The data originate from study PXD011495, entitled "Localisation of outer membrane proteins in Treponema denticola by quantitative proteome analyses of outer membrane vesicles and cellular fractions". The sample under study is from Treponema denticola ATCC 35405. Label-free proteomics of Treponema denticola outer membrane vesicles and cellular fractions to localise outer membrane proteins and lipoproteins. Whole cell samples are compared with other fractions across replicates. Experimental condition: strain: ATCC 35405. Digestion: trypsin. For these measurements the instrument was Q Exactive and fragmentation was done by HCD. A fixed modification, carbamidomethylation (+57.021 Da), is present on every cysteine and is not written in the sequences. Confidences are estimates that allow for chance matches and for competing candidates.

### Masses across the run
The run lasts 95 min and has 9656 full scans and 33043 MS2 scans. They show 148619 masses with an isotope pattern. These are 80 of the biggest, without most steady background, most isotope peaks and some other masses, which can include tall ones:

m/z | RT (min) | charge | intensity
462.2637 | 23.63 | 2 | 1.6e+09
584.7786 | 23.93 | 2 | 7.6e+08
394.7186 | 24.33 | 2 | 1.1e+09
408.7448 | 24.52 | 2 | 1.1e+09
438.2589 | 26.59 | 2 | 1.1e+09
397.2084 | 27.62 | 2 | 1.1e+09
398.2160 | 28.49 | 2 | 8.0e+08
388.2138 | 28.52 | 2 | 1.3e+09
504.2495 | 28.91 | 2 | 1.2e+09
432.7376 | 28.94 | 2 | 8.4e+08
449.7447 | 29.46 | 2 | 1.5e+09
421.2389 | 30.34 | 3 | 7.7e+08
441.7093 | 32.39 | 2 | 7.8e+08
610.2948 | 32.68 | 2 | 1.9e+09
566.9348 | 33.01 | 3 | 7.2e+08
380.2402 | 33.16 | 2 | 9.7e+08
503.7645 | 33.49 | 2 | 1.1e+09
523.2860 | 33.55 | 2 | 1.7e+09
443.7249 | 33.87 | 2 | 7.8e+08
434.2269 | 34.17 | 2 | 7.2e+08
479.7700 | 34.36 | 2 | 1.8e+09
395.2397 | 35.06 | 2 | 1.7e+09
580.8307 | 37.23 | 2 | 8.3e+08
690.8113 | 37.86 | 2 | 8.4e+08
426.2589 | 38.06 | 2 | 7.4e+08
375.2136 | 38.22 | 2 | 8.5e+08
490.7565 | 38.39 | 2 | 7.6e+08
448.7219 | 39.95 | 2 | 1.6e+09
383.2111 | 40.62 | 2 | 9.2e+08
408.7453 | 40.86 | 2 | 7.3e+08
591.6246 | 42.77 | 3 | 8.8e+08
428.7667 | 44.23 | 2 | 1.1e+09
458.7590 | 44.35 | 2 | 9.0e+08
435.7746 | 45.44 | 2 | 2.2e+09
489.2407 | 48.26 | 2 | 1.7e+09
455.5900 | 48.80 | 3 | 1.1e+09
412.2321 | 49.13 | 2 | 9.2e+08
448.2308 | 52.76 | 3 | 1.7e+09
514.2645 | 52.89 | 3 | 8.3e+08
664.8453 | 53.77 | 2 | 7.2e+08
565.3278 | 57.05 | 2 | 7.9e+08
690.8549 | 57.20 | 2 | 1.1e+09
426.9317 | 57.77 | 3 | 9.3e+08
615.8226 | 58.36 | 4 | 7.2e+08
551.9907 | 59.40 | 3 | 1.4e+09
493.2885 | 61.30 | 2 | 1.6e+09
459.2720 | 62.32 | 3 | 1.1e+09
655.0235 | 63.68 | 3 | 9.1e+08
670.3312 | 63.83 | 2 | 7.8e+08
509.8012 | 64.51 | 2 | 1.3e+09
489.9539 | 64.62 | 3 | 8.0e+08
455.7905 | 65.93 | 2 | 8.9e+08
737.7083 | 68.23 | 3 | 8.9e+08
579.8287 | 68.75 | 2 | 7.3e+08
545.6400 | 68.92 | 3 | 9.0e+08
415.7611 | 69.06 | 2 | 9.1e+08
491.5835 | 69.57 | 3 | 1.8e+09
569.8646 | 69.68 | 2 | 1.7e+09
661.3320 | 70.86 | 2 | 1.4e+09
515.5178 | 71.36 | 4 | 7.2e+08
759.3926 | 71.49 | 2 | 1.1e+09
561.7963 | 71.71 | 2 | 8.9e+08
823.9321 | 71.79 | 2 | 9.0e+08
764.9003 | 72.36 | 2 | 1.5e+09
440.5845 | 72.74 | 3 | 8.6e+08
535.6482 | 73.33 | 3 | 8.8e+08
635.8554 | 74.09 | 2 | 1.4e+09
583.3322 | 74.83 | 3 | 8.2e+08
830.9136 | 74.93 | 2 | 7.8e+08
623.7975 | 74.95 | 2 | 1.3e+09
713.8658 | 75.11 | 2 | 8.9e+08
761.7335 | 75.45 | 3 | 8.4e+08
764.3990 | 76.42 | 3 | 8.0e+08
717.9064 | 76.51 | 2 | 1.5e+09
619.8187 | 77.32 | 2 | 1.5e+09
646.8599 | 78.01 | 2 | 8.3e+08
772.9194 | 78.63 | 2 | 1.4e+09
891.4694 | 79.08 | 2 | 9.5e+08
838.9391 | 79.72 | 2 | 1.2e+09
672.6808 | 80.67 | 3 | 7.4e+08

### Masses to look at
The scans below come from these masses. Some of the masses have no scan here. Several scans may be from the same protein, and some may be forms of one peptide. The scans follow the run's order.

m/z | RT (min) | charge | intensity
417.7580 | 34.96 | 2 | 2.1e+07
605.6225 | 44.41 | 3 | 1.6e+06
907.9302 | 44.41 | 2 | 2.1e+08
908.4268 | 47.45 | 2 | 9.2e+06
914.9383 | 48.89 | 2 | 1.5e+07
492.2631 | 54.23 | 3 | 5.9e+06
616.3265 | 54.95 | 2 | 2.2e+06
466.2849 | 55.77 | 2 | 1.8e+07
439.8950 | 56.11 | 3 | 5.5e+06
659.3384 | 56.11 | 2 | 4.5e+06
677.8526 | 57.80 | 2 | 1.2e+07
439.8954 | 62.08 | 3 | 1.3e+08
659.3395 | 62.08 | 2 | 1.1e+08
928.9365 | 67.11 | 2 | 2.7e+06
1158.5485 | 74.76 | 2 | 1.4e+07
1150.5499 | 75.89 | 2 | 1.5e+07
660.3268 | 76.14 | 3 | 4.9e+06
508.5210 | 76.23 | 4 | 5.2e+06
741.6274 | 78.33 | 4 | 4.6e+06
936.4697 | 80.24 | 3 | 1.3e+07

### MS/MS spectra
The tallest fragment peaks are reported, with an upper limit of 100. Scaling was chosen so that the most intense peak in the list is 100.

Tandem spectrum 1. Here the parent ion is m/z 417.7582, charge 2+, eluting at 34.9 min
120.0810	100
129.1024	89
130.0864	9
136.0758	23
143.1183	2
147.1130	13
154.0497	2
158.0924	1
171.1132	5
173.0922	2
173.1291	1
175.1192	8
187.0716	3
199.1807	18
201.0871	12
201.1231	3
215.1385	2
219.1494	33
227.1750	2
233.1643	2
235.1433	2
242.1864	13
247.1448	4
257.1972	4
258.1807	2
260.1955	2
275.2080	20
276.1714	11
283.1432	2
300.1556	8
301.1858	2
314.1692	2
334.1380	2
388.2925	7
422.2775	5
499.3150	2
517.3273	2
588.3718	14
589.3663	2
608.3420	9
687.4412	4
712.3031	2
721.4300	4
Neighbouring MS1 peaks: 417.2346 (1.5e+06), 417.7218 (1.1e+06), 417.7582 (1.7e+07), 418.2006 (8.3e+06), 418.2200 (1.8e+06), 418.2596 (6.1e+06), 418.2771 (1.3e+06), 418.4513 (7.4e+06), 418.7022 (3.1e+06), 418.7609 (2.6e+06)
Sequences that fit: {"FVAELKK": "99%"}
Source protein: Pyruvate ferredoxin/flavodoxin oxidoreductase family protein (TDE_0665, Q73PY0)
Fragment annotation: y1 +K 147.1130, y2 +K 275.2080, y3 +L 388.2925, y5 +AE 588.3718, y6 +V 687.4412, b2 +FV 247.1448, y1-H2O 129.1024, y1-NH3 130.0864, y2-H2O 257.1972, y2-NH3 258.1807, a2 219.1494, internal VA-CO 143.1183, internal VA 171.1132, internal AE-CO 173.0922, internal AE 201.0871, internal LK 242.1864, internal VAE 300.1556, internal AEL 314.1692, imm. F 120.0810

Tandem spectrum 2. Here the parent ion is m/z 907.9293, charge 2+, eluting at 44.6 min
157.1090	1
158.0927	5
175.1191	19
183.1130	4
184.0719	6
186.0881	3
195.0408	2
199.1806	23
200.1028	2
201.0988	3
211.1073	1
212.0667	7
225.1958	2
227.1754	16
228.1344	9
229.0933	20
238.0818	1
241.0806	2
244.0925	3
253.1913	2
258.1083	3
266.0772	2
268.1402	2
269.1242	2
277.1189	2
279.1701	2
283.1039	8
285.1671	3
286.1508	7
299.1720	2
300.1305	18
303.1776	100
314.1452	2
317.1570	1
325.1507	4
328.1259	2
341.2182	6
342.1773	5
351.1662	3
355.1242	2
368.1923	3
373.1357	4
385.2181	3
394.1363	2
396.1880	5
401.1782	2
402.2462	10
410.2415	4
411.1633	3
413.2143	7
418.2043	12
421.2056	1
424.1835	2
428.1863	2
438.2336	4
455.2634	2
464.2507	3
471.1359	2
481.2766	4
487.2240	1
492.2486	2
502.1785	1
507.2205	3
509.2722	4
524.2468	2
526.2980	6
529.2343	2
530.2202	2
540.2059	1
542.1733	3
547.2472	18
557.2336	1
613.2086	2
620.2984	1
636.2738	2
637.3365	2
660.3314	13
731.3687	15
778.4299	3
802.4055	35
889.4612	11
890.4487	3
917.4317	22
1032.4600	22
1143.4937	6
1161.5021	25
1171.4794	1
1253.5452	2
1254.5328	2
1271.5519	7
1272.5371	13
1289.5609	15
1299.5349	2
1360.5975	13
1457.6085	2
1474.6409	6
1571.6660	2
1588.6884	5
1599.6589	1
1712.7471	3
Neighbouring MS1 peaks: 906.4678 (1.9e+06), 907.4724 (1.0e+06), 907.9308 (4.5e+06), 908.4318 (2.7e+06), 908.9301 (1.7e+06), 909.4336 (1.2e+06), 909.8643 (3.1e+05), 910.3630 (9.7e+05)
Sequences that fit: {"ILNNAQEDDAAIEDQR": "99%"}
Source protein: Pyruvate ferredoxin/flavodoxin oxidoreductase family protein (TDE_0665, Q73PY0)
Fragment annotation: y1 +R 175.1191, y2 +Q 303.1776, y3 +D 418.2043, y4 +E 547.2472, y5 +I 660.3314, y6 +A 731.3687, y7 +A 802.4055, y8 +D 917.4317, y9 +D 1032.4600, y10 +E 1161.5021, y11 +Q 1289.5609, y12 +A 1360.5975, y13 +N 1474.6409, y14 +N 1588.6884, b2 +IL 227.1754, b3 +N 341.2182, b4 +N 455.2634, b5 +A 526.2980, y1-H2O 157.1090, y1-NH3 158.0927, y2-H2O 285.1671, y2-NH3 286.1508, y3-NH3 401.1782, y4-H2O 529.2343, y4-NH3 530.2202, y10-H2O 1143.4937, y11-H2O 1271.5519, y11-NH3 1272.5371, y11-H2O++ 636.2738, y13-NH3 1457.6085, y14-NH3 1571.6660, b4-NH3 438.2336, b5-NH3 509.2722, b6-NH3 637.3365, a2 199.1806, internal NA 186.0881, internal AQ 200.1028, internal NN-CO 201.0988, internal LN 228.1344, internal NN 229.0933, internal DQ 244.0925, internal QE 258.1083, internal NNA 300.1305, internal NAQ 314.1452, internal LNN 342.1773, internal QED-H2O 355.1242, internal QED 373.1357, internal LNNA 413.2143, internal NNAQ 428.1863

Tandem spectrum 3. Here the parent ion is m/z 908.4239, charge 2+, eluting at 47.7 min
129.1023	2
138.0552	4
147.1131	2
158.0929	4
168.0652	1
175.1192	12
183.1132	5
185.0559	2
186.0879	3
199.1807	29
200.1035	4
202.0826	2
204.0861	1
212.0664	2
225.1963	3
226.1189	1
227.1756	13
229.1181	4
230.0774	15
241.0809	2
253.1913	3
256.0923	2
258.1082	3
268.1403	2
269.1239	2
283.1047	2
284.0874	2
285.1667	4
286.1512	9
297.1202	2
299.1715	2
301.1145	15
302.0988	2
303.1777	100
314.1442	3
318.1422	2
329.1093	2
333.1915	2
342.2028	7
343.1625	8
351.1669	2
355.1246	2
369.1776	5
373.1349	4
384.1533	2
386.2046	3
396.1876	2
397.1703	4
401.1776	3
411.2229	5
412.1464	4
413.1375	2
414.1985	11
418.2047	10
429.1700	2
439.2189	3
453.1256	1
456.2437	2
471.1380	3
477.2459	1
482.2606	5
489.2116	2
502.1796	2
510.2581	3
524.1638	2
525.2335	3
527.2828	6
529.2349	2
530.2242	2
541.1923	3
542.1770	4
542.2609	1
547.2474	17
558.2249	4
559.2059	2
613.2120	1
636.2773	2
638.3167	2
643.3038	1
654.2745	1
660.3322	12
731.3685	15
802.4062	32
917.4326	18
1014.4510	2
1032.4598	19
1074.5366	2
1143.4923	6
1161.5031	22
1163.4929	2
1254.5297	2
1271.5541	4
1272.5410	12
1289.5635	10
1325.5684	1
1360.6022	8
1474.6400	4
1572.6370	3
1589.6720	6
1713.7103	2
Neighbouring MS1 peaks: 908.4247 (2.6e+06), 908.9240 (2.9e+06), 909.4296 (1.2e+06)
Compared with scan 2, this peptide measures about 0.99 Da heavier. Recurring here: scan 2's y6, y7, y8, y9, y10, y11, y12 and y13. Shifted by that mass: scan 2's b3 to 342.2028, b4 to 456.2437, b5 to 527.2828, y14 to 1589.6720.
Sequences that fit: {"ILN(+0.98)NAQEDDAAIEDQR": "99%"}
Source protein: Pyruvate ferredoxin/flavodoxin oxidoreductase family protein (TDE_0665, Q73PY0)
Fragment annotation: y1 +R 175.1192, y2 +Q 303.1777, y3 +D 418.2047, y4 +E 547.2474, y5 +I 660.3322, y6 +A 731.3685, y7 +A 802.4062, y8 +D 917.4326, y9 +D 1032.4598, y10 +E 1161.5031, y11 +Q 1289.5635, y12 +A 1360.6022, y13 +N 1474.6400, y14 +N(+0.98) 1589.6720, b2 +IL 227.1756, b3 +N(+0.98) 342.2028, b4 +N 456.2437, b5 +A 527.2828, y1-NH3 158.0929, y2-H2O 285.1667, y2-NH3 286.1512, y3-NH3 401.1776, y4-H2O 529.2349, y4-NH3 530.2242, y5-NH3 643.3038, y10-H2O 1143.4923, y11-H2O 1271.5541, y11-NH3 1272.5410, y11-H2O++ 636.2773, y14-NH3 1572.6370, b4-NH3 439.2189, b5-NH3 510.2581, b6-NH3 638.3167, a2 199.1807, internal NA 186.0879, internal AQ 200.1035, internal N(+0.98)N-CO 202.0826, internal LN(+0.98) 229.1181, internal N(+0.98)N 230.0774, internal QE 258.1082, internal N(+0.98)NA 301.1145, internal DDA 302.0988, internal NAQ 314.1442, internal LN(+0.98)N 343.1625, internal QED-H2O 355.1246, internal QED 373.1349, internal LN(+0.98)NA 414.1985, internal N(+0.98)NAQ 429.1700

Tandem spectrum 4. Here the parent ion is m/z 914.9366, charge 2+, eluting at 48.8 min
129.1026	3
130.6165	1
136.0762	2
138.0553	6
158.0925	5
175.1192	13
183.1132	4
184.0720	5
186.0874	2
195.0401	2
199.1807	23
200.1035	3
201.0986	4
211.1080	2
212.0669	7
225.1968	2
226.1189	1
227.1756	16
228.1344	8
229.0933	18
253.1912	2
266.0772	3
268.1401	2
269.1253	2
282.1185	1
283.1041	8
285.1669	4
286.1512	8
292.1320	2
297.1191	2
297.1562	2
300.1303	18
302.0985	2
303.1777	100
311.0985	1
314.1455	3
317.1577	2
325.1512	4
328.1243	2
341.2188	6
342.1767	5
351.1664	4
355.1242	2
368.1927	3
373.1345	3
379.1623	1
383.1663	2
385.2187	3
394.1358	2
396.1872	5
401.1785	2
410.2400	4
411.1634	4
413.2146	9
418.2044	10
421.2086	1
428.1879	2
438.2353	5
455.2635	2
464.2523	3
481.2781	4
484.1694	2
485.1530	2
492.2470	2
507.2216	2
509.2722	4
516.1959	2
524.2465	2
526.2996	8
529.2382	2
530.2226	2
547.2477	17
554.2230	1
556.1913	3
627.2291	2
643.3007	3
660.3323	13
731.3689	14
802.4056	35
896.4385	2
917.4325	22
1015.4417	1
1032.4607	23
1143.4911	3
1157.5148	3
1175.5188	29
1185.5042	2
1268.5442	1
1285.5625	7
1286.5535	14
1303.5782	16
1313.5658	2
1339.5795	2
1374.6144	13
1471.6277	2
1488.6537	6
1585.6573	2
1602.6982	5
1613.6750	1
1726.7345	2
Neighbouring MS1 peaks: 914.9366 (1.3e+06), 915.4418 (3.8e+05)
Compared with scan 2, this peptide measures about 14.01 Da heavier. The peaks in common include that scan's y2, y3, y4, y5, y6, y7, y8 and y9. Moved by the same mass: that scan's y10 to 1175.5188, y11 to 1303.5782, y12 to 1374.6144, y13 to 1488.6537, y14 to 1602.6982.
Sequences that fit: {"ILNNAQE(+14.02)DDAAIEDQR": "90%"}
Source protein: Pyruvate ferredoxin/flavodoxin oxidoreductase family protein (TDE_0665, Q73PY0)
Fragment annotation: y1 +R 175.1192, y2 +Q 303.1777, y3 +D 418.2044, y4 +E 547.2477, y5 +I 660.3323, y6 +A 731.3689, y7 +A 802.4056, y8 +D 917.4325, y9 +D 1032.4607, y10 +E(+14.02) 1175.5188, y11 +Q 1303.5782, y12 +A 1374.6144, y13 +N 1488.6537, y14 +N 1602.6982, b2 +IL 227.1756, b3 +N 341.2188, b4 +N 455.2635, b5 +A 526.2996, y1-NH3 158.0925, y2-H2O 285.1669, y2-NH3 286.1512, y3-NH3 401.1785, y4-H2O 529.2382, y4-NH3 530.2226, y5-NH3 643.3007, y9-NH3 1015.4417, y10-H2O 1157.5148, y11-H2O 1285.5625, y11-NH3 1286.5535, y13-NH3 1471.6277, b4-NH3 438.2353, b5-NH3 509.2722, a2 199.1807, internal NA 186.0874, internal AQ 200.1035, internal NN-CO 201.0986, internal LN 228.1344, internal NN 229.0933, internal NNA 300.1303, internal DDA 302.0985, internal NAQ 314.1455, internal LNN 342.1767, internal EDQ-H2O 355.1242, internal EDQ 373.1345, internal LNNA 413.2146, internal NNAQ 428.1879

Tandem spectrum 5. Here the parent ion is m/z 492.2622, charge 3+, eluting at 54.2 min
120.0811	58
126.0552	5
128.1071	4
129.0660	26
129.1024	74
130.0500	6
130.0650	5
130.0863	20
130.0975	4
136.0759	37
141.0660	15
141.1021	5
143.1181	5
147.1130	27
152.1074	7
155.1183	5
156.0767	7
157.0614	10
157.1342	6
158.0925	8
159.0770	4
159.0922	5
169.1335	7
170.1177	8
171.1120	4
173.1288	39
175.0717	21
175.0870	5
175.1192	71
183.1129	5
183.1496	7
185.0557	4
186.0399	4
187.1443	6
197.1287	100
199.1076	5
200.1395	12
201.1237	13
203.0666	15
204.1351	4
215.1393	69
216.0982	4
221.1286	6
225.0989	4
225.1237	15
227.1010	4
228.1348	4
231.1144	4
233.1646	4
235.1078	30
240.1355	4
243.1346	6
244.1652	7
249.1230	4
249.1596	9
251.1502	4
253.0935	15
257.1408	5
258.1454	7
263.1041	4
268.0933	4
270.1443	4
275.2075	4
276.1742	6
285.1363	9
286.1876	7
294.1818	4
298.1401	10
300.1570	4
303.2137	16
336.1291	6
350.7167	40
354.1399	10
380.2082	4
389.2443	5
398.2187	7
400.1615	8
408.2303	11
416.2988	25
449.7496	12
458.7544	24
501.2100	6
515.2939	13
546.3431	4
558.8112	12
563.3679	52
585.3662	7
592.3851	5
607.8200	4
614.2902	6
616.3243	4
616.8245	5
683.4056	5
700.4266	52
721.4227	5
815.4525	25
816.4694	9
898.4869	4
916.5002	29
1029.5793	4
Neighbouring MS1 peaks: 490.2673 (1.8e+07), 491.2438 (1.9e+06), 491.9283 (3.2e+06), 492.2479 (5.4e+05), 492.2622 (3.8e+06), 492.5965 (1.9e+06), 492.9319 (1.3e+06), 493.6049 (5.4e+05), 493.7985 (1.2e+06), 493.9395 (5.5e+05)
Sequences that fit: {"ELDSLTDHFIKR via the M+1 peak": "99%"}
Source protein: Pyruvate ferredoxin/flavodoxin oxidoreductase family protein (TDE_0665, Q73PY0)
Fragment annotation: y1 +R 175.1192, y2 +K 303.2137, y3 +I 416.2988, y4 +F 563.3679, y5 +H 700.4266, y5++ 350.7167, y6 +D 815.4525, y6++ 408.2303, y7 +T 916.5002, y7++ 458.7544, y8 +L 1029.5793, y8++ 515.2939, y9++ +S 558.8112, y10++ +D 616.3243, b2 +EL 243.1346, y1-NH3 158.0925, y2-NH3 286.1876, y3-NH3++ 200.1395, y4-NH3 546.3431, y5-NH3 683.4056, y7-H2O 898.4869, y7-H2O++ 449.7496, b2-H2O 225.1237, a2 215.1393, internal SL-CO 173.1288, internal DS-CO 175.0717, internal SL-H2O 183.1129, internal DS-H2O 185.0557, internal SL 201.1237, internal DS 203.0666, internal DH-CO 225.0989, internal DH 253.0935, internal HF-CO 257.1408, internal HF 285.1363, internal TDH-H2O 336.1291, internal TDH 354.1399, internal HFI 398.2187, internal DHF 400.1615, internal TDHF 501.2100, imm. F 120.0811, y10++ isotope 616.8245

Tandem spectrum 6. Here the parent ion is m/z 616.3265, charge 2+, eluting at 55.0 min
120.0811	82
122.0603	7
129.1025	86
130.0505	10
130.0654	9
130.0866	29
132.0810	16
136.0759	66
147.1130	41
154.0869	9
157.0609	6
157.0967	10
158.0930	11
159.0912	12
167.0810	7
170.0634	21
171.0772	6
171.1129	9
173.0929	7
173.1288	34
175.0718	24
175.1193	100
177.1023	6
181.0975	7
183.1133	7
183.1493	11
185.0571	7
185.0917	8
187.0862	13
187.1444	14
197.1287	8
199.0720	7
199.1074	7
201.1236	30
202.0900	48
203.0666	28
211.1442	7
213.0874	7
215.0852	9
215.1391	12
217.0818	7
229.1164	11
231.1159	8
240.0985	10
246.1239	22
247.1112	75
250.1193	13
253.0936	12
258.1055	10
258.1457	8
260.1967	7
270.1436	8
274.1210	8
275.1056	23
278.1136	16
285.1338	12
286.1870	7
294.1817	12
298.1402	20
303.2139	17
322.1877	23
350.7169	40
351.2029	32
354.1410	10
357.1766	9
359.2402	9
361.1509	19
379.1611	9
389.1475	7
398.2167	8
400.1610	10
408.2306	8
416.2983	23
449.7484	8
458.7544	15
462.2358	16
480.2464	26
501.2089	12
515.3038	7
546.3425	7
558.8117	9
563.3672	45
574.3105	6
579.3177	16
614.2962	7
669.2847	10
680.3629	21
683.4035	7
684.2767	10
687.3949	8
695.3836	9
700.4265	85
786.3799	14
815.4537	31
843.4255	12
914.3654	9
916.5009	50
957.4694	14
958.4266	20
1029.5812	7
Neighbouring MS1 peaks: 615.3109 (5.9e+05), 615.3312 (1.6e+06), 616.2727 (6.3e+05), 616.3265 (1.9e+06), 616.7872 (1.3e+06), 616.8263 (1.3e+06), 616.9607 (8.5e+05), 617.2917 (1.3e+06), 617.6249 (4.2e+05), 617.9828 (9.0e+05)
Sequences that fit: {"DSLTDHFIKR": "99%"}
Source protein: Pyruvate ferredoxin/flavodoxin oxidoreductase family protein (TDE_0665, Q73PY0)
Fragment annotation: y1 +R 175.1193, y2 +K 303.2139, y3 +I 416.2983, y4 +F 563.3672, y5 +H 700.4265, y5++ 350.7169, y6 +D 815.4537, y6++ 408.2306, y7 +T 916.5009, y7++ 458.7544, y8 +L 1029.5812, y9++ +S 558.8117, b2 +DS 203.0666, b6 669.2847, y1-NH3 158.0930, y2-NH3 286.1870, y4-NH3 546.3425, y5-NH3 683.4035, y7-H2O++ 449.7484, b2-H2O 185.0571, b3-H2O 298.1402, a2 175.0718, internal TDH 354.1410, internal HFI 398.2167, internal DHF 400.1610, internal TDHF 501.2089, imm. F 120.0811

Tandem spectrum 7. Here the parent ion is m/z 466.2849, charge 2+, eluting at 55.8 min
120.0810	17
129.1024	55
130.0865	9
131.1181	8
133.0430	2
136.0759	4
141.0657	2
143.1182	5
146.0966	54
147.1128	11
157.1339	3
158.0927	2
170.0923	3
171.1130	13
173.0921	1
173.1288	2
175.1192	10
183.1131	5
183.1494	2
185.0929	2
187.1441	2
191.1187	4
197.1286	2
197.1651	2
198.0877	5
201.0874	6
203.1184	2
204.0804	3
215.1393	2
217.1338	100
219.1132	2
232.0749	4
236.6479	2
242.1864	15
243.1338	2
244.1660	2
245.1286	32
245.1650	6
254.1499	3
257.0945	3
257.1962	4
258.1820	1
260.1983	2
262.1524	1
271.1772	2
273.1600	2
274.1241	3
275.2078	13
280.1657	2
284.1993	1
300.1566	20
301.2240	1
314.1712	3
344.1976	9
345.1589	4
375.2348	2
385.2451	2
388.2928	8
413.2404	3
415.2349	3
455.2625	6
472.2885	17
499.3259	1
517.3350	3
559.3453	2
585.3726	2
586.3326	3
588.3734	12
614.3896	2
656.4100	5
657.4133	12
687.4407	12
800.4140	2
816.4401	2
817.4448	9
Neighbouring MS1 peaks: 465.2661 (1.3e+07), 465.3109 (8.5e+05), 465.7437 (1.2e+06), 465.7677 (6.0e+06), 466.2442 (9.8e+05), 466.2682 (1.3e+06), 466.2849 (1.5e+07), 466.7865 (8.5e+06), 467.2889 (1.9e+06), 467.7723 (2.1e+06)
Compared with scan 1, this peptide measures about 97.05 Da heavier. Recurring here: that scan's y1, y2, y3, y5 and y6. Shifted by that mass: scan 1's b2 to 344.1976 (b3 here).
Sequences that fit: {"(+26.02)-AFVAELKK": "90%"}
Source protein: Pyruvate ferredoxin/flavodoxin oxidoreductase family protein (TDE_0665, Q73PY0)
Fragment annotation: y1 +K 147.1128, y2 +K 275.2078, y3 +L 388.2928, y4 +E 517.3350, y5 +A 588.3734, y6 +V 687.4407, b2 +(+26.02)-AF 245.1286, b3 +V 344.1976, b4 +A 415.2349, y1-H2O 129.1024, y1-NH3 130.0865, y2-H2O 257.1962, y2-NH3 258.1820, y4-H2O 499.3259, a2 217.1338, internal VAE 300.1566, internal AEL 314.1712, internal VAEL 413.2404, imm. F 120.0810

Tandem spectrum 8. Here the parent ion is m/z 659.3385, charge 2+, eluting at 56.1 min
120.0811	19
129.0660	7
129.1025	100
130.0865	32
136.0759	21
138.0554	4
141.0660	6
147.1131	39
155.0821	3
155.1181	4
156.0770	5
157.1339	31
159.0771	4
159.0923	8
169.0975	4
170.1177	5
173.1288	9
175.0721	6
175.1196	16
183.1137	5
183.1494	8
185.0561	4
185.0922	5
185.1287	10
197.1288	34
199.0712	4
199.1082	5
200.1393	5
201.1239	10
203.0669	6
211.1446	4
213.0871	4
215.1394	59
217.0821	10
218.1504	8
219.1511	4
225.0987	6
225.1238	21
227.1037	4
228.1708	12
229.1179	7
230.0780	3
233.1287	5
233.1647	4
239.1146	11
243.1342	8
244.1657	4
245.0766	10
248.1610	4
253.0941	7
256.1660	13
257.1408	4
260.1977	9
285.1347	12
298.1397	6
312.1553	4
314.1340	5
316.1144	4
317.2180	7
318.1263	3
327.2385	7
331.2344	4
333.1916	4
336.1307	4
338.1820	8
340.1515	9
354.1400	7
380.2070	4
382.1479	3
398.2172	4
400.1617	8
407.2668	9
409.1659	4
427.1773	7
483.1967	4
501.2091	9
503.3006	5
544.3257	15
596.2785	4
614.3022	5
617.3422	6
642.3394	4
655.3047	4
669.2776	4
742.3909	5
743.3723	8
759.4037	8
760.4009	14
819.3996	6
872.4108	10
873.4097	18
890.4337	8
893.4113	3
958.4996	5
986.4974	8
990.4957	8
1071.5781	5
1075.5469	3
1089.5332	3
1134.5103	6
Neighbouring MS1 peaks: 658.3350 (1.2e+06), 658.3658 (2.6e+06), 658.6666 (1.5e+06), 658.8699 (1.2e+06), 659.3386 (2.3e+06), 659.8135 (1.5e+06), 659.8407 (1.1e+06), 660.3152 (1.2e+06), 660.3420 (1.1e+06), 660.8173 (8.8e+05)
Sequences that fit: {"ELDSLTDHFIK": "99%"}
Source protein: Pyruvate ferredoxin/flavodoxin oxidoreductase family protein (TDE_0665, Q73PY0)
Fragment annotation: y1 +K 147.1131, y2 +I 260.1977, y3 +F 407.2668, y4 +H 544.3257, y6 +TD 760.4009, y9 +DSL 1075.5469, b2 +EL 243.1342, y1-H2O 129.1025, y1-NH3 130.0865, y6-H2O 742.3909, y6-NH3 743.3723, b2-H2O 225.1238, b3-H2O 340.1515, a2 215.1394, internal TDH-H2O 336.1307, internal TDH 354.1400, internal HFI 398.2172, internal DHF 400.1617, internal TDHF 501.2091, imm. F 120.0811
Further peaks fit a co-eluting peptide: ALDEASDNWGIK (2+, m/z 659.82): b2 185.1287, y3 317.2180, y4 503.3006, y5 617.3422, y7 819.3996, y8 890.4337, y10 1134.5103

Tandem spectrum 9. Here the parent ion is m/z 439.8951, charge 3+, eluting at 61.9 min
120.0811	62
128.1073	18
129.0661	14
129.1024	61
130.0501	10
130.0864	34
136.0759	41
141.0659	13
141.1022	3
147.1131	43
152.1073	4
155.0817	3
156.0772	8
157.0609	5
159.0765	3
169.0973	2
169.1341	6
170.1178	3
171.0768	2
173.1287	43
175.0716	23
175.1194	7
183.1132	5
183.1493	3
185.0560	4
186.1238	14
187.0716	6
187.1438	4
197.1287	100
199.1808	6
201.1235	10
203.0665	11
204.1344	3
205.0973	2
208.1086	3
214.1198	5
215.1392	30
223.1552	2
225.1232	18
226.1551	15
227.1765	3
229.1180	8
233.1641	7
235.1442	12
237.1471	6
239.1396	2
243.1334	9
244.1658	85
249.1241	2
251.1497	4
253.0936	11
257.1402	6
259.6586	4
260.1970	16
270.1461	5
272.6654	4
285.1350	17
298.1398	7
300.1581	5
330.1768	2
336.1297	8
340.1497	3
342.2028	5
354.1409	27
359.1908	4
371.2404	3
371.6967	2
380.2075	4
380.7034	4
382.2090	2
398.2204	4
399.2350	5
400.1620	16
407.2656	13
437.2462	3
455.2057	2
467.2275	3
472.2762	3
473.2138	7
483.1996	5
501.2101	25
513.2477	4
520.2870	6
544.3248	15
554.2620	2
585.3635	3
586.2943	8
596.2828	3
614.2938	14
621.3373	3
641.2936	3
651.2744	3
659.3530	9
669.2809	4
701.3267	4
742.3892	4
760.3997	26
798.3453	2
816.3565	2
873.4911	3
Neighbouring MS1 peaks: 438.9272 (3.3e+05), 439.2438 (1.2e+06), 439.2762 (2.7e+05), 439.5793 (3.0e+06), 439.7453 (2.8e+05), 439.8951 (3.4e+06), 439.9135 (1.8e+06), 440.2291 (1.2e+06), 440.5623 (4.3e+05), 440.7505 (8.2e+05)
Same neutral mass as scan 8, at another charge, but 6 min later. The peaks in common include scan 8's b2, y1, y2, y3, y4 and y6.
Sequences that fit: {"ELDSLTDHFIK": "99%"}
Source protein: Pyruvate ferredoxin/flavodoxin oxidoreductase family protein (TDE_0665, Q73PY0)
Fragment annotation: y1 +K 147.1131, y2 +I 260.1970, y3 +F 407.2656, y3++ 204.1344, y4 +H 544.3248, y4++ 272.6654, y5 +D 659.3530, y5++ 330.1768, y6 +T 760.3997, y6++ 380.7034, y7 +L 873.4911, y7++ 437.2462, b2 +EL 243.1334, y1-H2O 129.1024, y1-NH3 130.0864, y6-H2O 742.3892, y6-H2O++ 371.6967, b2-H2O 225.1232, b3-H2O 340.1497, a2 215.1392, internal TDH-H2O 336.1297, internal TDH 354.1409, internal HFI 398.2204, internal DHF 400.1620, internal LTDH 467.2275, internal TDHF 501.2101, internal DHFI 513.2477, imm. F 120.0811

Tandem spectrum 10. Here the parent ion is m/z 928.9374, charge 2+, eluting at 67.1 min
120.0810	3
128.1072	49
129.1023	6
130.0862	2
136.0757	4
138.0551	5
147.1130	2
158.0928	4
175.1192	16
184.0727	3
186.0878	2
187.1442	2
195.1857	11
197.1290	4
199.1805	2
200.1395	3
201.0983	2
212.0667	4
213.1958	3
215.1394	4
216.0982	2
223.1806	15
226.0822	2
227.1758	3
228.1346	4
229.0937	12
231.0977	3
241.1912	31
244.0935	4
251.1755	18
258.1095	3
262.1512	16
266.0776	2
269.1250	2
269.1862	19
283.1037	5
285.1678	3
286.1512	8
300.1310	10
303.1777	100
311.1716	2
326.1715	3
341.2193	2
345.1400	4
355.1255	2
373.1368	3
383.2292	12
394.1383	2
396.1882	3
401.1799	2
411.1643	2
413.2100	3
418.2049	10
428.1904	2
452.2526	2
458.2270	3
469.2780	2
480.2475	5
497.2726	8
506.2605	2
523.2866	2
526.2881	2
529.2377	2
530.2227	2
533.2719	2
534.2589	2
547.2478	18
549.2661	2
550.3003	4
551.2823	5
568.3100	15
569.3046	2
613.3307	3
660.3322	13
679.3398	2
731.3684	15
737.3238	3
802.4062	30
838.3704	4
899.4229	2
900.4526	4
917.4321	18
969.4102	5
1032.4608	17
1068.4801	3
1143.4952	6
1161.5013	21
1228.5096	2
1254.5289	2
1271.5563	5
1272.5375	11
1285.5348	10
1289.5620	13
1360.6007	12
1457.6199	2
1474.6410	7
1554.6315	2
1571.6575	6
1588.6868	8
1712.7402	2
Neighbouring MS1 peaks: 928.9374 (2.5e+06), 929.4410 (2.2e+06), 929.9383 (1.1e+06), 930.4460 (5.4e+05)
Sequences that fit: {"(+42.01)-ILNNAQEDDAAIEDQR": "40%"}
Source protein: Pyruvate ferredoxin/flavodoxin oxidoreductase family protein (TDE_0665, Q73PY0), if the peptide is right
Fragment annotation: y1 +R 175.1192, y2 +Q 303.1777, y3 +D 418.2049, y4 +E 547.2478, y5 +I 660.3322, y6 +A 731.3684, y7 +A 802.4062, y8 +D 917.4321, y9 +D 1032.4608, y10 +E 1161.5013, y11 +Q 1289.5620, y12 +A 1360.6007, y13 +N 1474.6410, y14 +N 1588.6868, b2 +(+42.01)-IL 269.1862, b3 +N 383.2292, b4 +N 497.2726, b5 +A 568.3100, y1-NH3 158.0928, y2-H2O 285.1678, y2-NH3 286.1512, y3-NH3 401.1799, y4-H2O 529.2377, y4-NH3 530.2227, y8-H2O 899.4229, y10-H2O 1143.4952, y11-H2O 1271.5563, y11-NH3 1272.5375, y13-NH3 1457.6199, y14-NH3 1571.6575, b2-H2O 251.1755, b4-NH3 480.2475, b5-H2O 550.3003, b5-NH3 551.2823, b6-NH3 679.3398, a1 128.1072, a2 241.1912, a4 469.2780, internal NA 186.0878, internal LN-CO 200.1395, internal NN-CO 201.0983, internal DQ-CO 216.0982, internal LN 228.1346, internal NN 229.0937, internal DQ 244.0935, internal QE 258.1095, internal NNA 300.1310, internal QED-H2O 355.1255, internal QED 373.1368, internal NNAQ 428.1904

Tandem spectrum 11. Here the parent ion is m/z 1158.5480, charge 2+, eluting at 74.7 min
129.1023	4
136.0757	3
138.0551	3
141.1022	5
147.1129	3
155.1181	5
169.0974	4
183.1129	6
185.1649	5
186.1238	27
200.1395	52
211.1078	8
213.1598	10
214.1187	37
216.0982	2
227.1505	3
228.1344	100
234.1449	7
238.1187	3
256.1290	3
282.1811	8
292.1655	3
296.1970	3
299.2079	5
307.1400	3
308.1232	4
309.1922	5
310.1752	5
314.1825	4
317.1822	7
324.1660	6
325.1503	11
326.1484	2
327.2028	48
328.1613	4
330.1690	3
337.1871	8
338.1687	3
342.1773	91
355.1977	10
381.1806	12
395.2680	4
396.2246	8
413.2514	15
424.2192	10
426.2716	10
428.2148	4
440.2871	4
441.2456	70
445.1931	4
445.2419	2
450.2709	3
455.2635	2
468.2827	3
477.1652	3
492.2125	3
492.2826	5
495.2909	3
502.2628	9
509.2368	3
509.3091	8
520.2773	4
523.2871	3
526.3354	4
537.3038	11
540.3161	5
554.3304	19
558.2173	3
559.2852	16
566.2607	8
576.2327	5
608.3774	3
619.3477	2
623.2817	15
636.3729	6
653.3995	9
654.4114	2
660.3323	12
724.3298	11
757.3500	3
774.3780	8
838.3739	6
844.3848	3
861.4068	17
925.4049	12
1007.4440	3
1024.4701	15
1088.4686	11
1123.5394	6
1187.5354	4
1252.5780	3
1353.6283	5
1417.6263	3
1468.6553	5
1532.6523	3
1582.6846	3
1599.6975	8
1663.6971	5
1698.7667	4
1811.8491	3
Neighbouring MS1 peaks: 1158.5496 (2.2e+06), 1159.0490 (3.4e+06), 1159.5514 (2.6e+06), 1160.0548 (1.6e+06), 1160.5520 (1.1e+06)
Sequences that fit: {"NINVLVMDTEVYSNTGGQM(+15.99)SK": "99%"}
Source protein: Pyruvate ferredoxin/flavodoxin oxidoreductase family protein (TDE_0665, Q73PY0)
Fragment annotation: y1 +K 147.1129, y2 +S 234.1449, y3 +M(+15.99) 381.1806, y4 +Q 509.2368, y5 +G 566.2607, y6 +G 623.2817, y7 +T 724.3298, y8 +N 838.3739, y9 +S 925.4049, y10 +Y 1088.4686, y11 +V 1187.5354, y13 +TE 1417.6263, y14 +D 1532.6523, y15 +M 1663.6971, b2 +NI 228.1344, b3 +N 342.1773, b4 +V 441.2456, b5 +L 554.3304, b6 +V 653.3995, y1-H2O 129.1023, y3-CH4SO 317.1822, y4-CH4SO 445.2419, y4-NH3 492.2125, y5-CH4SO 502.2628, y6-CH4SO 559.2852, y7-CH4SO 660.3323, y8-CH4SO 774.3780, y9-CH4SO 861.4068, y10-CH4SO 1024.4701, y11-CH4SO 1123.5394, y12-CH4SO 1252.5780, y13-CH4SO 1353.6283, y14-CH4SO 1468.6553, y15-CH4SO 1599.6975, y16-CH4SO 1698.7667, y17-CH4SO 1811.8491, b2-NH3 211.1078, b3-H2O 324.1660, b3-NH3 325.1503, b4-NH3 424.2192, b5-NH3 537.3038, b6-NH3 636.3729, a2 200.1395, a3 314.1825, a4 413.2514, a5 526.3354, internal VL-CO 185.1649, internal NV-CO 186.1238, internal VL 213.1598, internal NV 214.1187, internal NT 216.0982, internal INV 327.2028, internal TEV 330.1690, internal NVLV 426.2716, internal INVL 440.2871, internal DTEV 445.1931, internal MDTE 477.1652, imm. Y 136.0757

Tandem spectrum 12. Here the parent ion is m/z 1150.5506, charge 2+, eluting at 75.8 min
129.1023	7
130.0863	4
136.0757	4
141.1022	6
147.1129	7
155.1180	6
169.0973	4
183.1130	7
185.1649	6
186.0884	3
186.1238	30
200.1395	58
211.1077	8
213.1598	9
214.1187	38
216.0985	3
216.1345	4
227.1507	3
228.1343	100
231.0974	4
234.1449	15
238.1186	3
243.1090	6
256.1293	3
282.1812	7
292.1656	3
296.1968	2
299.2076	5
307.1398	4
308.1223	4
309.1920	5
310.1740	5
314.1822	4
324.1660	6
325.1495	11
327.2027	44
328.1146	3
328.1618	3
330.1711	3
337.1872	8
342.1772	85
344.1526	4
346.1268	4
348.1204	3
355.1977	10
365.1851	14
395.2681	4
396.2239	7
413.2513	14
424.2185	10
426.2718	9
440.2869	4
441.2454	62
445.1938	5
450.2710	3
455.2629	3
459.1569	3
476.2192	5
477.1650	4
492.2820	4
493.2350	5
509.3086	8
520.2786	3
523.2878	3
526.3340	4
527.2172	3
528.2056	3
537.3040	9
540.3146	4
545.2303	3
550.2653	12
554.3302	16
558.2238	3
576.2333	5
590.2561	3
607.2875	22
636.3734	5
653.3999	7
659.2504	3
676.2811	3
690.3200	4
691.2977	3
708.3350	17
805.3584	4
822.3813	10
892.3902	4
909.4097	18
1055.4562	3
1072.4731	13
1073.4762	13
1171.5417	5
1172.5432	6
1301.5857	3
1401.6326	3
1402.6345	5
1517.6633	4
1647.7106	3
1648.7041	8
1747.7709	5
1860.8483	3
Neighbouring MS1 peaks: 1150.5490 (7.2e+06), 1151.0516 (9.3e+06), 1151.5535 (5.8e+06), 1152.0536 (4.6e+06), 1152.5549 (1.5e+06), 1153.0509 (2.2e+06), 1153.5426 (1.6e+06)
Relative to scan 11, this peptide measures about 15.99 Da lighter. The peaks in common include that scan's b2, b3, b4, b5, b6, y1 and y2. Moved by the same mass: scan 11's y3 to 365.1851, y5 to 550.2653, y6 to 607.2875, y7 to 708.3350, y8 to 822.3813.
Sequences that fit: {"NINVLVMDTEVYSNTGGQMSK": "99%"}
Source protein: Pyruvate ferredoxin/flavodoxin oxidoreductase family protein (TDE_0665, Q73PY0)
Fragment annotation: y1 +K 147.1129, y2 +S 234.1449, y3 +M 365.1851, y5 +GQ 550.2653, y6 +G 607.2875, y7 +T 708.3350, y8 +N 822.3813, y9 +S 909.4097, y10 +Y 1072.4731, y11 +V 1171.5417, y13 +TE 1401.6326, y15 +MD 1647.7106, b2 +NI 228.1343, b3 +N 342.1772, b4 +V 441.2454, b5 +L 554.3302, b6 +V 653.3999, y1-H2O 129.1023, y1-NH3 130.0863, y2-H2O 216.1345, y4-NH3 476.2192, y6-NH3 590.2561, y7-H2O 690.3200, y8-NH3 805.3584, y9-NH3 892.3902, y10-NH3 1055.4562, b2-NH3 211.1077, b3-H2O 324.1660, b3-NH3 325.1495, b4-NH3 424.2185, b5-NH3 537.3040, b6-NH3 636.3734, a2 200.1395, a3 314.1822, a4 413.2513, a5 526.3340, internal VL-CO 185.1649, internal GQ 186.0884, internal NV-CO 186.1238, internal VL 213.1598, internal NV 214.1187, internal NT 216.0985, internal TE 231.0974, internal GGQ 243.1090, internal INV 327.2027, internal DTE-H2O 328.1146, internal DTE 346.1268, internal MDT 348.1204, internal NVLV 426.2718, internal INVL 440.2869, internal DTEV 445.1938, internal MDTE 477.1650, imm. Y 136.0757, y10 isotope 1073.4762, y11 isotope 1172.5432, y13 isotope 1402.6345

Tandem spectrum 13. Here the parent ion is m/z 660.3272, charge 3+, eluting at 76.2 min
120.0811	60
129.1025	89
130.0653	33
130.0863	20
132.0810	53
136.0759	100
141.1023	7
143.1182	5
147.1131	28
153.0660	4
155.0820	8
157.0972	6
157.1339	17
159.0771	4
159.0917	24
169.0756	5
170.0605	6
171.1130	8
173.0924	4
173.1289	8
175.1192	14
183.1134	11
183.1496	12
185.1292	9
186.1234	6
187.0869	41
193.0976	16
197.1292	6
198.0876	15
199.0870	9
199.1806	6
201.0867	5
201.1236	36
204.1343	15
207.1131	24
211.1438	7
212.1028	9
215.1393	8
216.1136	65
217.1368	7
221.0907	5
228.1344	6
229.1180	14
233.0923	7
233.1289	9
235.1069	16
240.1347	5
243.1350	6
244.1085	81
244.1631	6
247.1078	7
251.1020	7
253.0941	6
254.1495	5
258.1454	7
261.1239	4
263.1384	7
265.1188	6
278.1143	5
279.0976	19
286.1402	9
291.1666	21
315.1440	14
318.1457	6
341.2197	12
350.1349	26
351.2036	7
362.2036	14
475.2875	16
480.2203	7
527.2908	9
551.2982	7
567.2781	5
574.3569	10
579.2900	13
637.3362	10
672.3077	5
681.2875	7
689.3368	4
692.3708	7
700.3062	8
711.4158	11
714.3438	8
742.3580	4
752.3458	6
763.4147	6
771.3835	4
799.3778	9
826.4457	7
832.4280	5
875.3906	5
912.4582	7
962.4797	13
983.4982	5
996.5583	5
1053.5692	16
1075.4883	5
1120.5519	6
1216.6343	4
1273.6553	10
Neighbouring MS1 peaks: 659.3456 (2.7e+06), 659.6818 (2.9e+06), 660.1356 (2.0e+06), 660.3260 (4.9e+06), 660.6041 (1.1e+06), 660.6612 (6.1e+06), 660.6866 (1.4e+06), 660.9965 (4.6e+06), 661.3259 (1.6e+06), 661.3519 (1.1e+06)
Sequences that fit: {"GWAYDIGYGGLDHVLASGK": "99%"}
Source protein: Pyruvate ferredoxin/flavodoxin oxidoreductase family protein (TDE_0665, Q73PY0)
Fragment annotation: y1 +K 147.1131, y2 +G 204.1343, y3 +S 291.1666, y4 +A 362.2036, y5 +L 475.2875, y6 +V 574.3569, y7 +H 711.4158, y8 +D 826.4457, y10 +GL 996.5583, y11 +G 1053.5692, y11++ 527.2908, y12 +Y 1216.6343, y13 +G 1273.6553, y13++ 637.3362, y17+++ 579.2900, b2 +GW 244.1085, b3 +A 315.1440, y1-H2O 129.1025, y1-NH3 130.0863, y2-H2O 186.1234, y4-NH3++ 173.0924, a2 216.1136, internal GGL 228.1344, internal GYG 278.1143, internal DIG 286.1402, internal AYD 350.1349, imm. Y 136.0759, imm. W 159.0917

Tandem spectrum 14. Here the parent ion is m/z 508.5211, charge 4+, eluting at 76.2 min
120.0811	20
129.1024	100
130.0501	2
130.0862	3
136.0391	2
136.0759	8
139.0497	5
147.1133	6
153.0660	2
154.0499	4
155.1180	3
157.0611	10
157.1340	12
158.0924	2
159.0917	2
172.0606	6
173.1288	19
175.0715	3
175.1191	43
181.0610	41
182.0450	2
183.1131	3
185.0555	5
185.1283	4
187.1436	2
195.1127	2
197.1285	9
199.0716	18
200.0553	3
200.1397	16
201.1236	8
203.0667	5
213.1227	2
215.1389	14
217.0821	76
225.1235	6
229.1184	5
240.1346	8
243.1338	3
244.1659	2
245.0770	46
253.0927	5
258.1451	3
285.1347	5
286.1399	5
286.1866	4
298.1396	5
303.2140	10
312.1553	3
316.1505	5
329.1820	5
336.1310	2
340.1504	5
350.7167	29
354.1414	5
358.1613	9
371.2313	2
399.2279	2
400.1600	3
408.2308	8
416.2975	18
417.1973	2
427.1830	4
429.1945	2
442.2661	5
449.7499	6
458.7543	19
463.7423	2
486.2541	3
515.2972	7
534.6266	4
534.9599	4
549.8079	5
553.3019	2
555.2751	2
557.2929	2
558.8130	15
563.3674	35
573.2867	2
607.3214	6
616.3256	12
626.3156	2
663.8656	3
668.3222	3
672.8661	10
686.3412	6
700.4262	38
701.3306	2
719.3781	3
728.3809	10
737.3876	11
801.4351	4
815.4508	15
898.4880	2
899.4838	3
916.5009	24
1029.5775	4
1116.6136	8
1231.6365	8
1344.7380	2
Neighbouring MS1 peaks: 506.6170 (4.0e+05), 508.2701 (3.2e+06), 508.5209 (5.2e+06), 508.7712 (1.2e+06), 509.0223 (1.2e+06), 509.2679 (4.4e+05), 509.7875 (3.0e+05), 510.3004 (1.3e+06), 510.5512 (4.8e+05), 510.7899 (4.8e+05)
Sequences that fit: {"DELAKELDSLTDHFIKR via the M+1 peak": "99%"}
Source protein: Pyruvate ferredoxin/flavodoxin oxidoreductase family protein (TDE_0665, Q73PY0)
Fragment annotation: y1 +R 175.1191, y2 +K 303.2140, y3 +I 416.2975, y4 +F 563.3674, y5 +H 700.4262, y5++ 350.7167, y6 +D 815.4508, y6++ 408.2308, y7 +T 916.5009, y7++ 458.7543, y8 +L 1029.5775, y8++ 515.2972, y9 +S 1116.6136, y9++ 558.8130, y10 +D 1231.6365, y10++ 616.3256, y11 +L 1344.7380, y11++ 672.8661, y12++ +E 737.3876, y13++ +K 801.4351, y13+++ 534.6266, b2 +DE 245.0770, b3 +L 358.1613, b4 +A 429.1945, b5 +K 557.2929, b6 +E 686.3412, y1-NH3 158.0924, y2-NH3 286.1866, y3-NH3++ 200.1397, y6-H2O++ 399.2279, y7-H2O 898.4880, y7-NH3 899.4838, y7-H2O++ 449.7499, y9-H2O++ 549.8079, y10-H2O++ 607.3214, y11-H2O++ 663.8656, y12-H2O++ 728.3809, b3-H2O 340.1504, b6-H2O 668.3222, a2 217.0821, internal LA-CO 157.1340, internal SL-CO 173.1288, internal DS-CO 175.0715, internal SL-H2O 183.1131, internal DS-H2O 185.0555, internal LA 185.1283, internal LT-CO 187.1436, internal LT-H2O 197.1285, internal SL 201.1236, internal DS 203.0667, internal LT 215.1389, internal EL-H2O 225.1235, internal LD 229.1184, internal KE-H2O 240.1346, internal EL 243.1338, internal DH 253.0927, internal KE 258.1451, internal HF 285.1347, internal LDS-H2O 298.1396, internal LDS 316.1505, internal AKE 329.1820, internal TDH-H2O 336.1310, internal TDH 354.1414, internal KEL 371.2313, internal DHF 400.1600, internal DSLT 417.1973, internal ELAK 442.2661, internal KELD 486.2541, imm. F 120.0811, y13+++ isotope 534.9599

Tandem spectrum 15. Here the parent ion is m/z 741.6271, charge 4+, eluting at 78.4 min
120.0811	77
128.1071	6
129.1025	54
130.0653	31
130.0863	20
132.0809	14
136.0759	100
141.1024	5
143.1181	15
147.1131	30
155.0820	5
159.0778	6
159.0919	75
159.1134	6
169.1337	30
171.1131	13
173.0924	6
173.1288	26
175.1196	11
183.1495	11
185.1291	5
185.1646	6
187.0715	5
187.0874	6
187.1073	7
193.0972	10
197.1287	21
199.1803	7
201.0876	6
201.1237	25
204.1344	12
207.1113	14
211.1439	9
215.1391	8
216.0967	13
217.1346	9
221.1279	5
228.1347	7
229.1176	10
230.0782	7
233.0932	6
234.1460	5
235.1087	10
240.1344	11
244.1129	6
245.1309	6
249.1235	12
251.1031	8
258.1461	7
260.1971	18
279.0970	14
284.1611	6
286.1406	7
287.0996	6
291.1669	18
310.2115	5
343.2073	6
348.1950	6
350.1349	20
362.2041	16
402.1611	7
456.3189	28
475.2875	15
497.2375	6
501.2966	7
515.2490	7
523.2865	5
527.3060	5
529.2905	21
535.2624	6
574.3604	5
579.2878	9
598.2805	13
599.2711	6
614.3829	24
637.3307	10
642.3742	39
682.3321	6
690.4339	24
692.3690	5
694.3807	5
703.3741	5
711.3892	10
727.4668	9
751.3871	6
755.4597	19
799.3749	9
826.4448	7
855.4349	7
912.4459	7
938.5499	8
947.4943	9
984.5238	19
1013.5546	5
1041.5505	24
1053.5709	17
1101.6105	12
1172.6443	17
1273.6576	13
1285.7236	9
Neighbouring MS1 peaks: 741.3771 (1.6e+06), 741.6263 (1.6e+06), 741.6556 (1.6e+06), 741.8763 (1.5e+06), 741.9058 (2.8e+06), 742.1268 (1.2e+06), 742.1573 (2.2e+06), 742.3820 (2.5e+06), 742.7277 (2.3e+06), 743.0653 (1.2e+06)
Sequences that fit: {"RSVWILGGDGWAYDIGYGGLDHVLASGK via the M+1 peak": "99%"}
Source protein: Pyruvate ferredoxin/flavodoxin oxidoreductase family protein (TDE_0665, Q73PY0)
Fragment annotation: y1 +K 147.1131, y2 +G 204.1344, y3 +S 291.1669, y4 +A 362.2041, y5 +L 475.2875, y6 +V 574.3604, y8 +DH 826.4448, y11 +GGL 1053.5709, y13 +GY 1273.6576, y13++ 637.3307, y15++ +DI 751.3871, y17+++ +AY 579.2878, b3 +RSV 343.2073, b4 +W 529.2905, b5 +I 642.3742, b6 +L 755.4597, b9 +GGD 984.5238, b10 +G 1041.5505, y1-H2O 129.1025, y1-NH3 130.0863, y2-NH3 187.1073, y4-NH3++ 173.0924, a4 501.2966, a5 614.3829, a6 727.4668, a10 1013.5546, internal ASG 216.0967, internal LGG 228.1347, internal GGD 230.0782, internal DIG 286.1406, internal GGDG 287.0996, internal AYD 350.1349, imm. Y 136.0759, imm. W 159.0919

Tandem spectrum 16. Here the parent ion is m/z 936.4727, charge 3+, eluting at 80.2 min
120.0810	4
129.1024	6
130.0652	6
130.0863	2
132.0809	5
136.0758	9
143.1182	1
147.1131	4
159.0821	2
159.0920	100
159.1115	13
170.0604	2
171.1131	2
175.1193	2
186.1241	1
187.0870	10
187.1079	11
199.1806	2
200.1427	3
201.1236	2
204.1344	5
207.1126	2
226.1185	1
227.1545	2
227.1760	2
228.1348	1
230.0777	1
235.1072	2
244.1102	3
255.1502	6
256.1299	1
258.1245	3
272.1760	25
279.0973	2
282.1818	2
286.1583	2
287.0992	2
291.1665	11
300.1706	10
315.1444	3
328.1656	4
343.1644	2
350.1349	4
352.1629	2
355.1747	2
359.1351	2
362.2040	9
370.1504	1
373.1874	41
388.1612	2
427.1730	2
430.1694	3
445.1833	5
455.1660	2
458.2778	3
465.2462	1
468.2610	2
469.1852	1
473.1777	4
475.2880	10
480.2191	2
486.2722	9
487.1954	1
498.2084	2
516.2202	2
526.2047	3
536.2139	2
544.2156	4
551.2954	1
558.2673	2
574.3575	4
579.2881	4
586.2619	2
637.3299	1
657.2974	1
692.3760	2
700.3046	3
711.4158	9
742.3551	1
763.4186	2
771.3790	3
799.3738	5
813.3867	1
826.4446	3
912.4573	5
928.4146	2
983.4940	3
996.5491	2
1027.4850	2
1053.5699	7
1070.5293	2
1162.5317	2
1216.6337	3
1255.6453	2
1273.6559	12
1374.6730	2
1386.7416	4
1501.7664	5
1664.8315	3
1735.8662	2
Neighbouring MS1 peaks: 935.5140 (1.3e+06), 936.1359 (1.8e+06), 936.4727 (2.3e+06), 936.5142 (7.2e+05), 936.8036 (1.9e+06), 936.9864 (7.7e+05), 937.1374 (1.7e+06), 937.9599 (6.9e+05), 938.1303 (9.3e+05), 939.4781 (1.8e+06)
Sequences that fit: {"SVWILGGDGWAYDIGYGGLDHVLASGK via the M+1 peak": "99%"}
Source protein: Pyruvate ferredoxin/flavodoxin oxidoreductase family protein (TDE_0665, Q73PY0)
Fragment annotation: y1 +K 147.1131, y2 +G 204.1344, y3 +S 291.1665, y4 +A 362.2040, y5 +L 475.2880, y6 +V 574.3575, y7 +H 711.4158, y8 +D 826.4446, y10 +GL 996.5491, y11 +G 1053.5699, y12 +Y 1216.6337, y13 +G 1273.6559, y13++ 637.3299, y14 +I 1386.7416, y15 +D 1501.7664, y16 +Y 1664.8315, y17 +A 1735.8662, b2 +SV 187.1079, b3 +W 373.1874, b4 +I 486.2722, y1-H2O 129.1024, y1-NH3 130.0863, y2-H2O 186.1241, y13-H2O 1255.6453, b3-H2O 355.1747, b4-H2O 468.2610, a2 159.1115, a4 458.2778, internal LG-CO 143.1182, internal LG 171.1131, internal IL-CO 199.1806, internal AY-CO 207.1126, internal IL 227.1760, internal LGG 228.1348, internal GGD 230.0777, internal AY 235.1072, internal GW 244.1102, internal WA 258.1245, internal WI-CO 272.1760, internal YD 279.0973, internal GGDG 287.0992, internal WI 300.1706, internal GWA 315.1444, internal LGGD 343.1644, internal AYD 350.1349, internal DHV 352.1629, internal DGW 359.1351, internal DGWA 430.1694, internal LDHV 465.2462, internal WAYD 536.2139, imm. Y 136.0758, imm. W 159.0920

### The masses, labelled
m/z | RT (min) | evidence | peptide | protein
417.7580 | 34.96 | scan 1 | FVAELKK | Pyruvate ferredoxin/flavodoxin oxidoreductase family protein (Q73PY0)
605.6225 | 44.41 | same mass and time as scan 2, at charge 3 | ILNNAQEDDAAIEDQR | Pyruvate ferredoxin/flavodoxin oxidoreductase family protein (Q73PY0)
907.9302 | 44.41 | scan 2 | ILNNAQEDDAAIEDQR | Pyruvate ferredoxin/flavodoxin oxidoreductase family protein (Q73PY0)
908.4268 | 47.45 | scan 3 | ILN(+0.98)NAQEDDAAIEDQR | Pyruvate ferredoxin/flavodoxin oxidoreductase family protein (Q73PY0)
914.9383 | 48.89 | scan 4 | ILNNAQE(+14.02)DDAAIEDQR | Pyruvate ferredoxin/flavodoxin oxidoreductase family protein (Q73PY0)
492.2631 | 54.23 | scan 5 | ELDSLTDHFIKR via the M+1 peak | Pyruvate ferredoxin/flavodoxin oxidoreductase family protein (Q73PY0)
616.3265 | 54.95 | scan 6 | DSLTDHFIKR | Pyruvate ferredoxin/flavodoxin oxidoreductase family protein (Q73PY0)
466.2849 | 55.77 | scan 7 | (+26.02)-AFVAELKK | Pyruvate ferredoxin/flavodoxin oxidoreductase family protein (Q73PY0)
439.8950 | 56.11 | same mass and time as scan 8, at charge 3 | ELDSLTDHFIK | Pyruvate ferredoxin/flavodoxin oxidoreductase family protein (Q73PY0)
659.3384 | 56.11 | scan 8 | ELDSLTDHFIK | Pyruvate ferredoxin/flavodoxin oxidoreductase family protein (Q73PY0)
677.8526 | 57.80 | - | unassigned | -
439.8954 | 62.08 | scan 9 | ELDSLTDHFIK | Pyruvate ferredoxin/flavodoxin oxidoreductase family protein (Q73PY0)
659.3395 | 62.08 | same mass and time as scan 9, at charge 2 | ELDSLTDHFIK | Pyruvate ferredoxin/flavodoxin oxidoreductase family protein (Q73PY0)
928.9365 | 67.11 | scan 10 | (+42.01)-ILNNAQEDDAAIEDQR (only a guess) | Pyruvate ferredoxin/flavodoxin oxidoreductase family protein (Q73PY0), if the peptide is right
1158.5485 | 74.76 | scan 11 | NINVLVMDTEVYSNTGGQM(+15.99)SK | Pyruvate ferredoxin/flavodoxin oxidoreductase family protein (Q73PY0)
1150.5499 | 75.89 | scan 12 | NINVLVMDTEVYSNTGGQMSK | Pyruvate ferredoxin/flavodoxin oxidoreductase family protein (Q73PY0)
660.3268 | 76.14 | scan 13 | GWAYDIGYGGLDHVLASGK | Pyruvate ferredoxin/flavodoxin oxidoreductase family protein (Q73PY0)
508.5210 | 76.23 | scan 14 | DELAKELDSLTDHFIKR via the M+1 peak | Pyruvate ferredoxin/flavodoxin oxidoreductase family protein (Q73PY0)
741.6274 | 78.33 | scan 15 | RSVWILGGDGWAYDIGYGGLDHVLASGK via the M+1 peak | Pyruvate ferredoxin/flavodoxin oxidoreductase family protein (Q73PY0)
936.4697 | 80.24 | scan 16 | SVWILGGDGWAYDIGYGGLDHVLASGK via the M+1 peak | Pyruvate ferredoxin/flavodoxin oxidoreductase family protein (Q73PY0)

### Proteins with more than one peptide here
- Scans 1, 2, 3, 4, 5, 6, 7, 8, 9, 11, 12, 13, 14, 15 and 16: 11 peptides of Pyruvate ferredoxin/flavodoxin oxidoreductase family protein (TDE_0665, Q73PY0). These scans cover residues 926-949 and 956-1020 of its 1186 residues. Scan 10 may belong here too.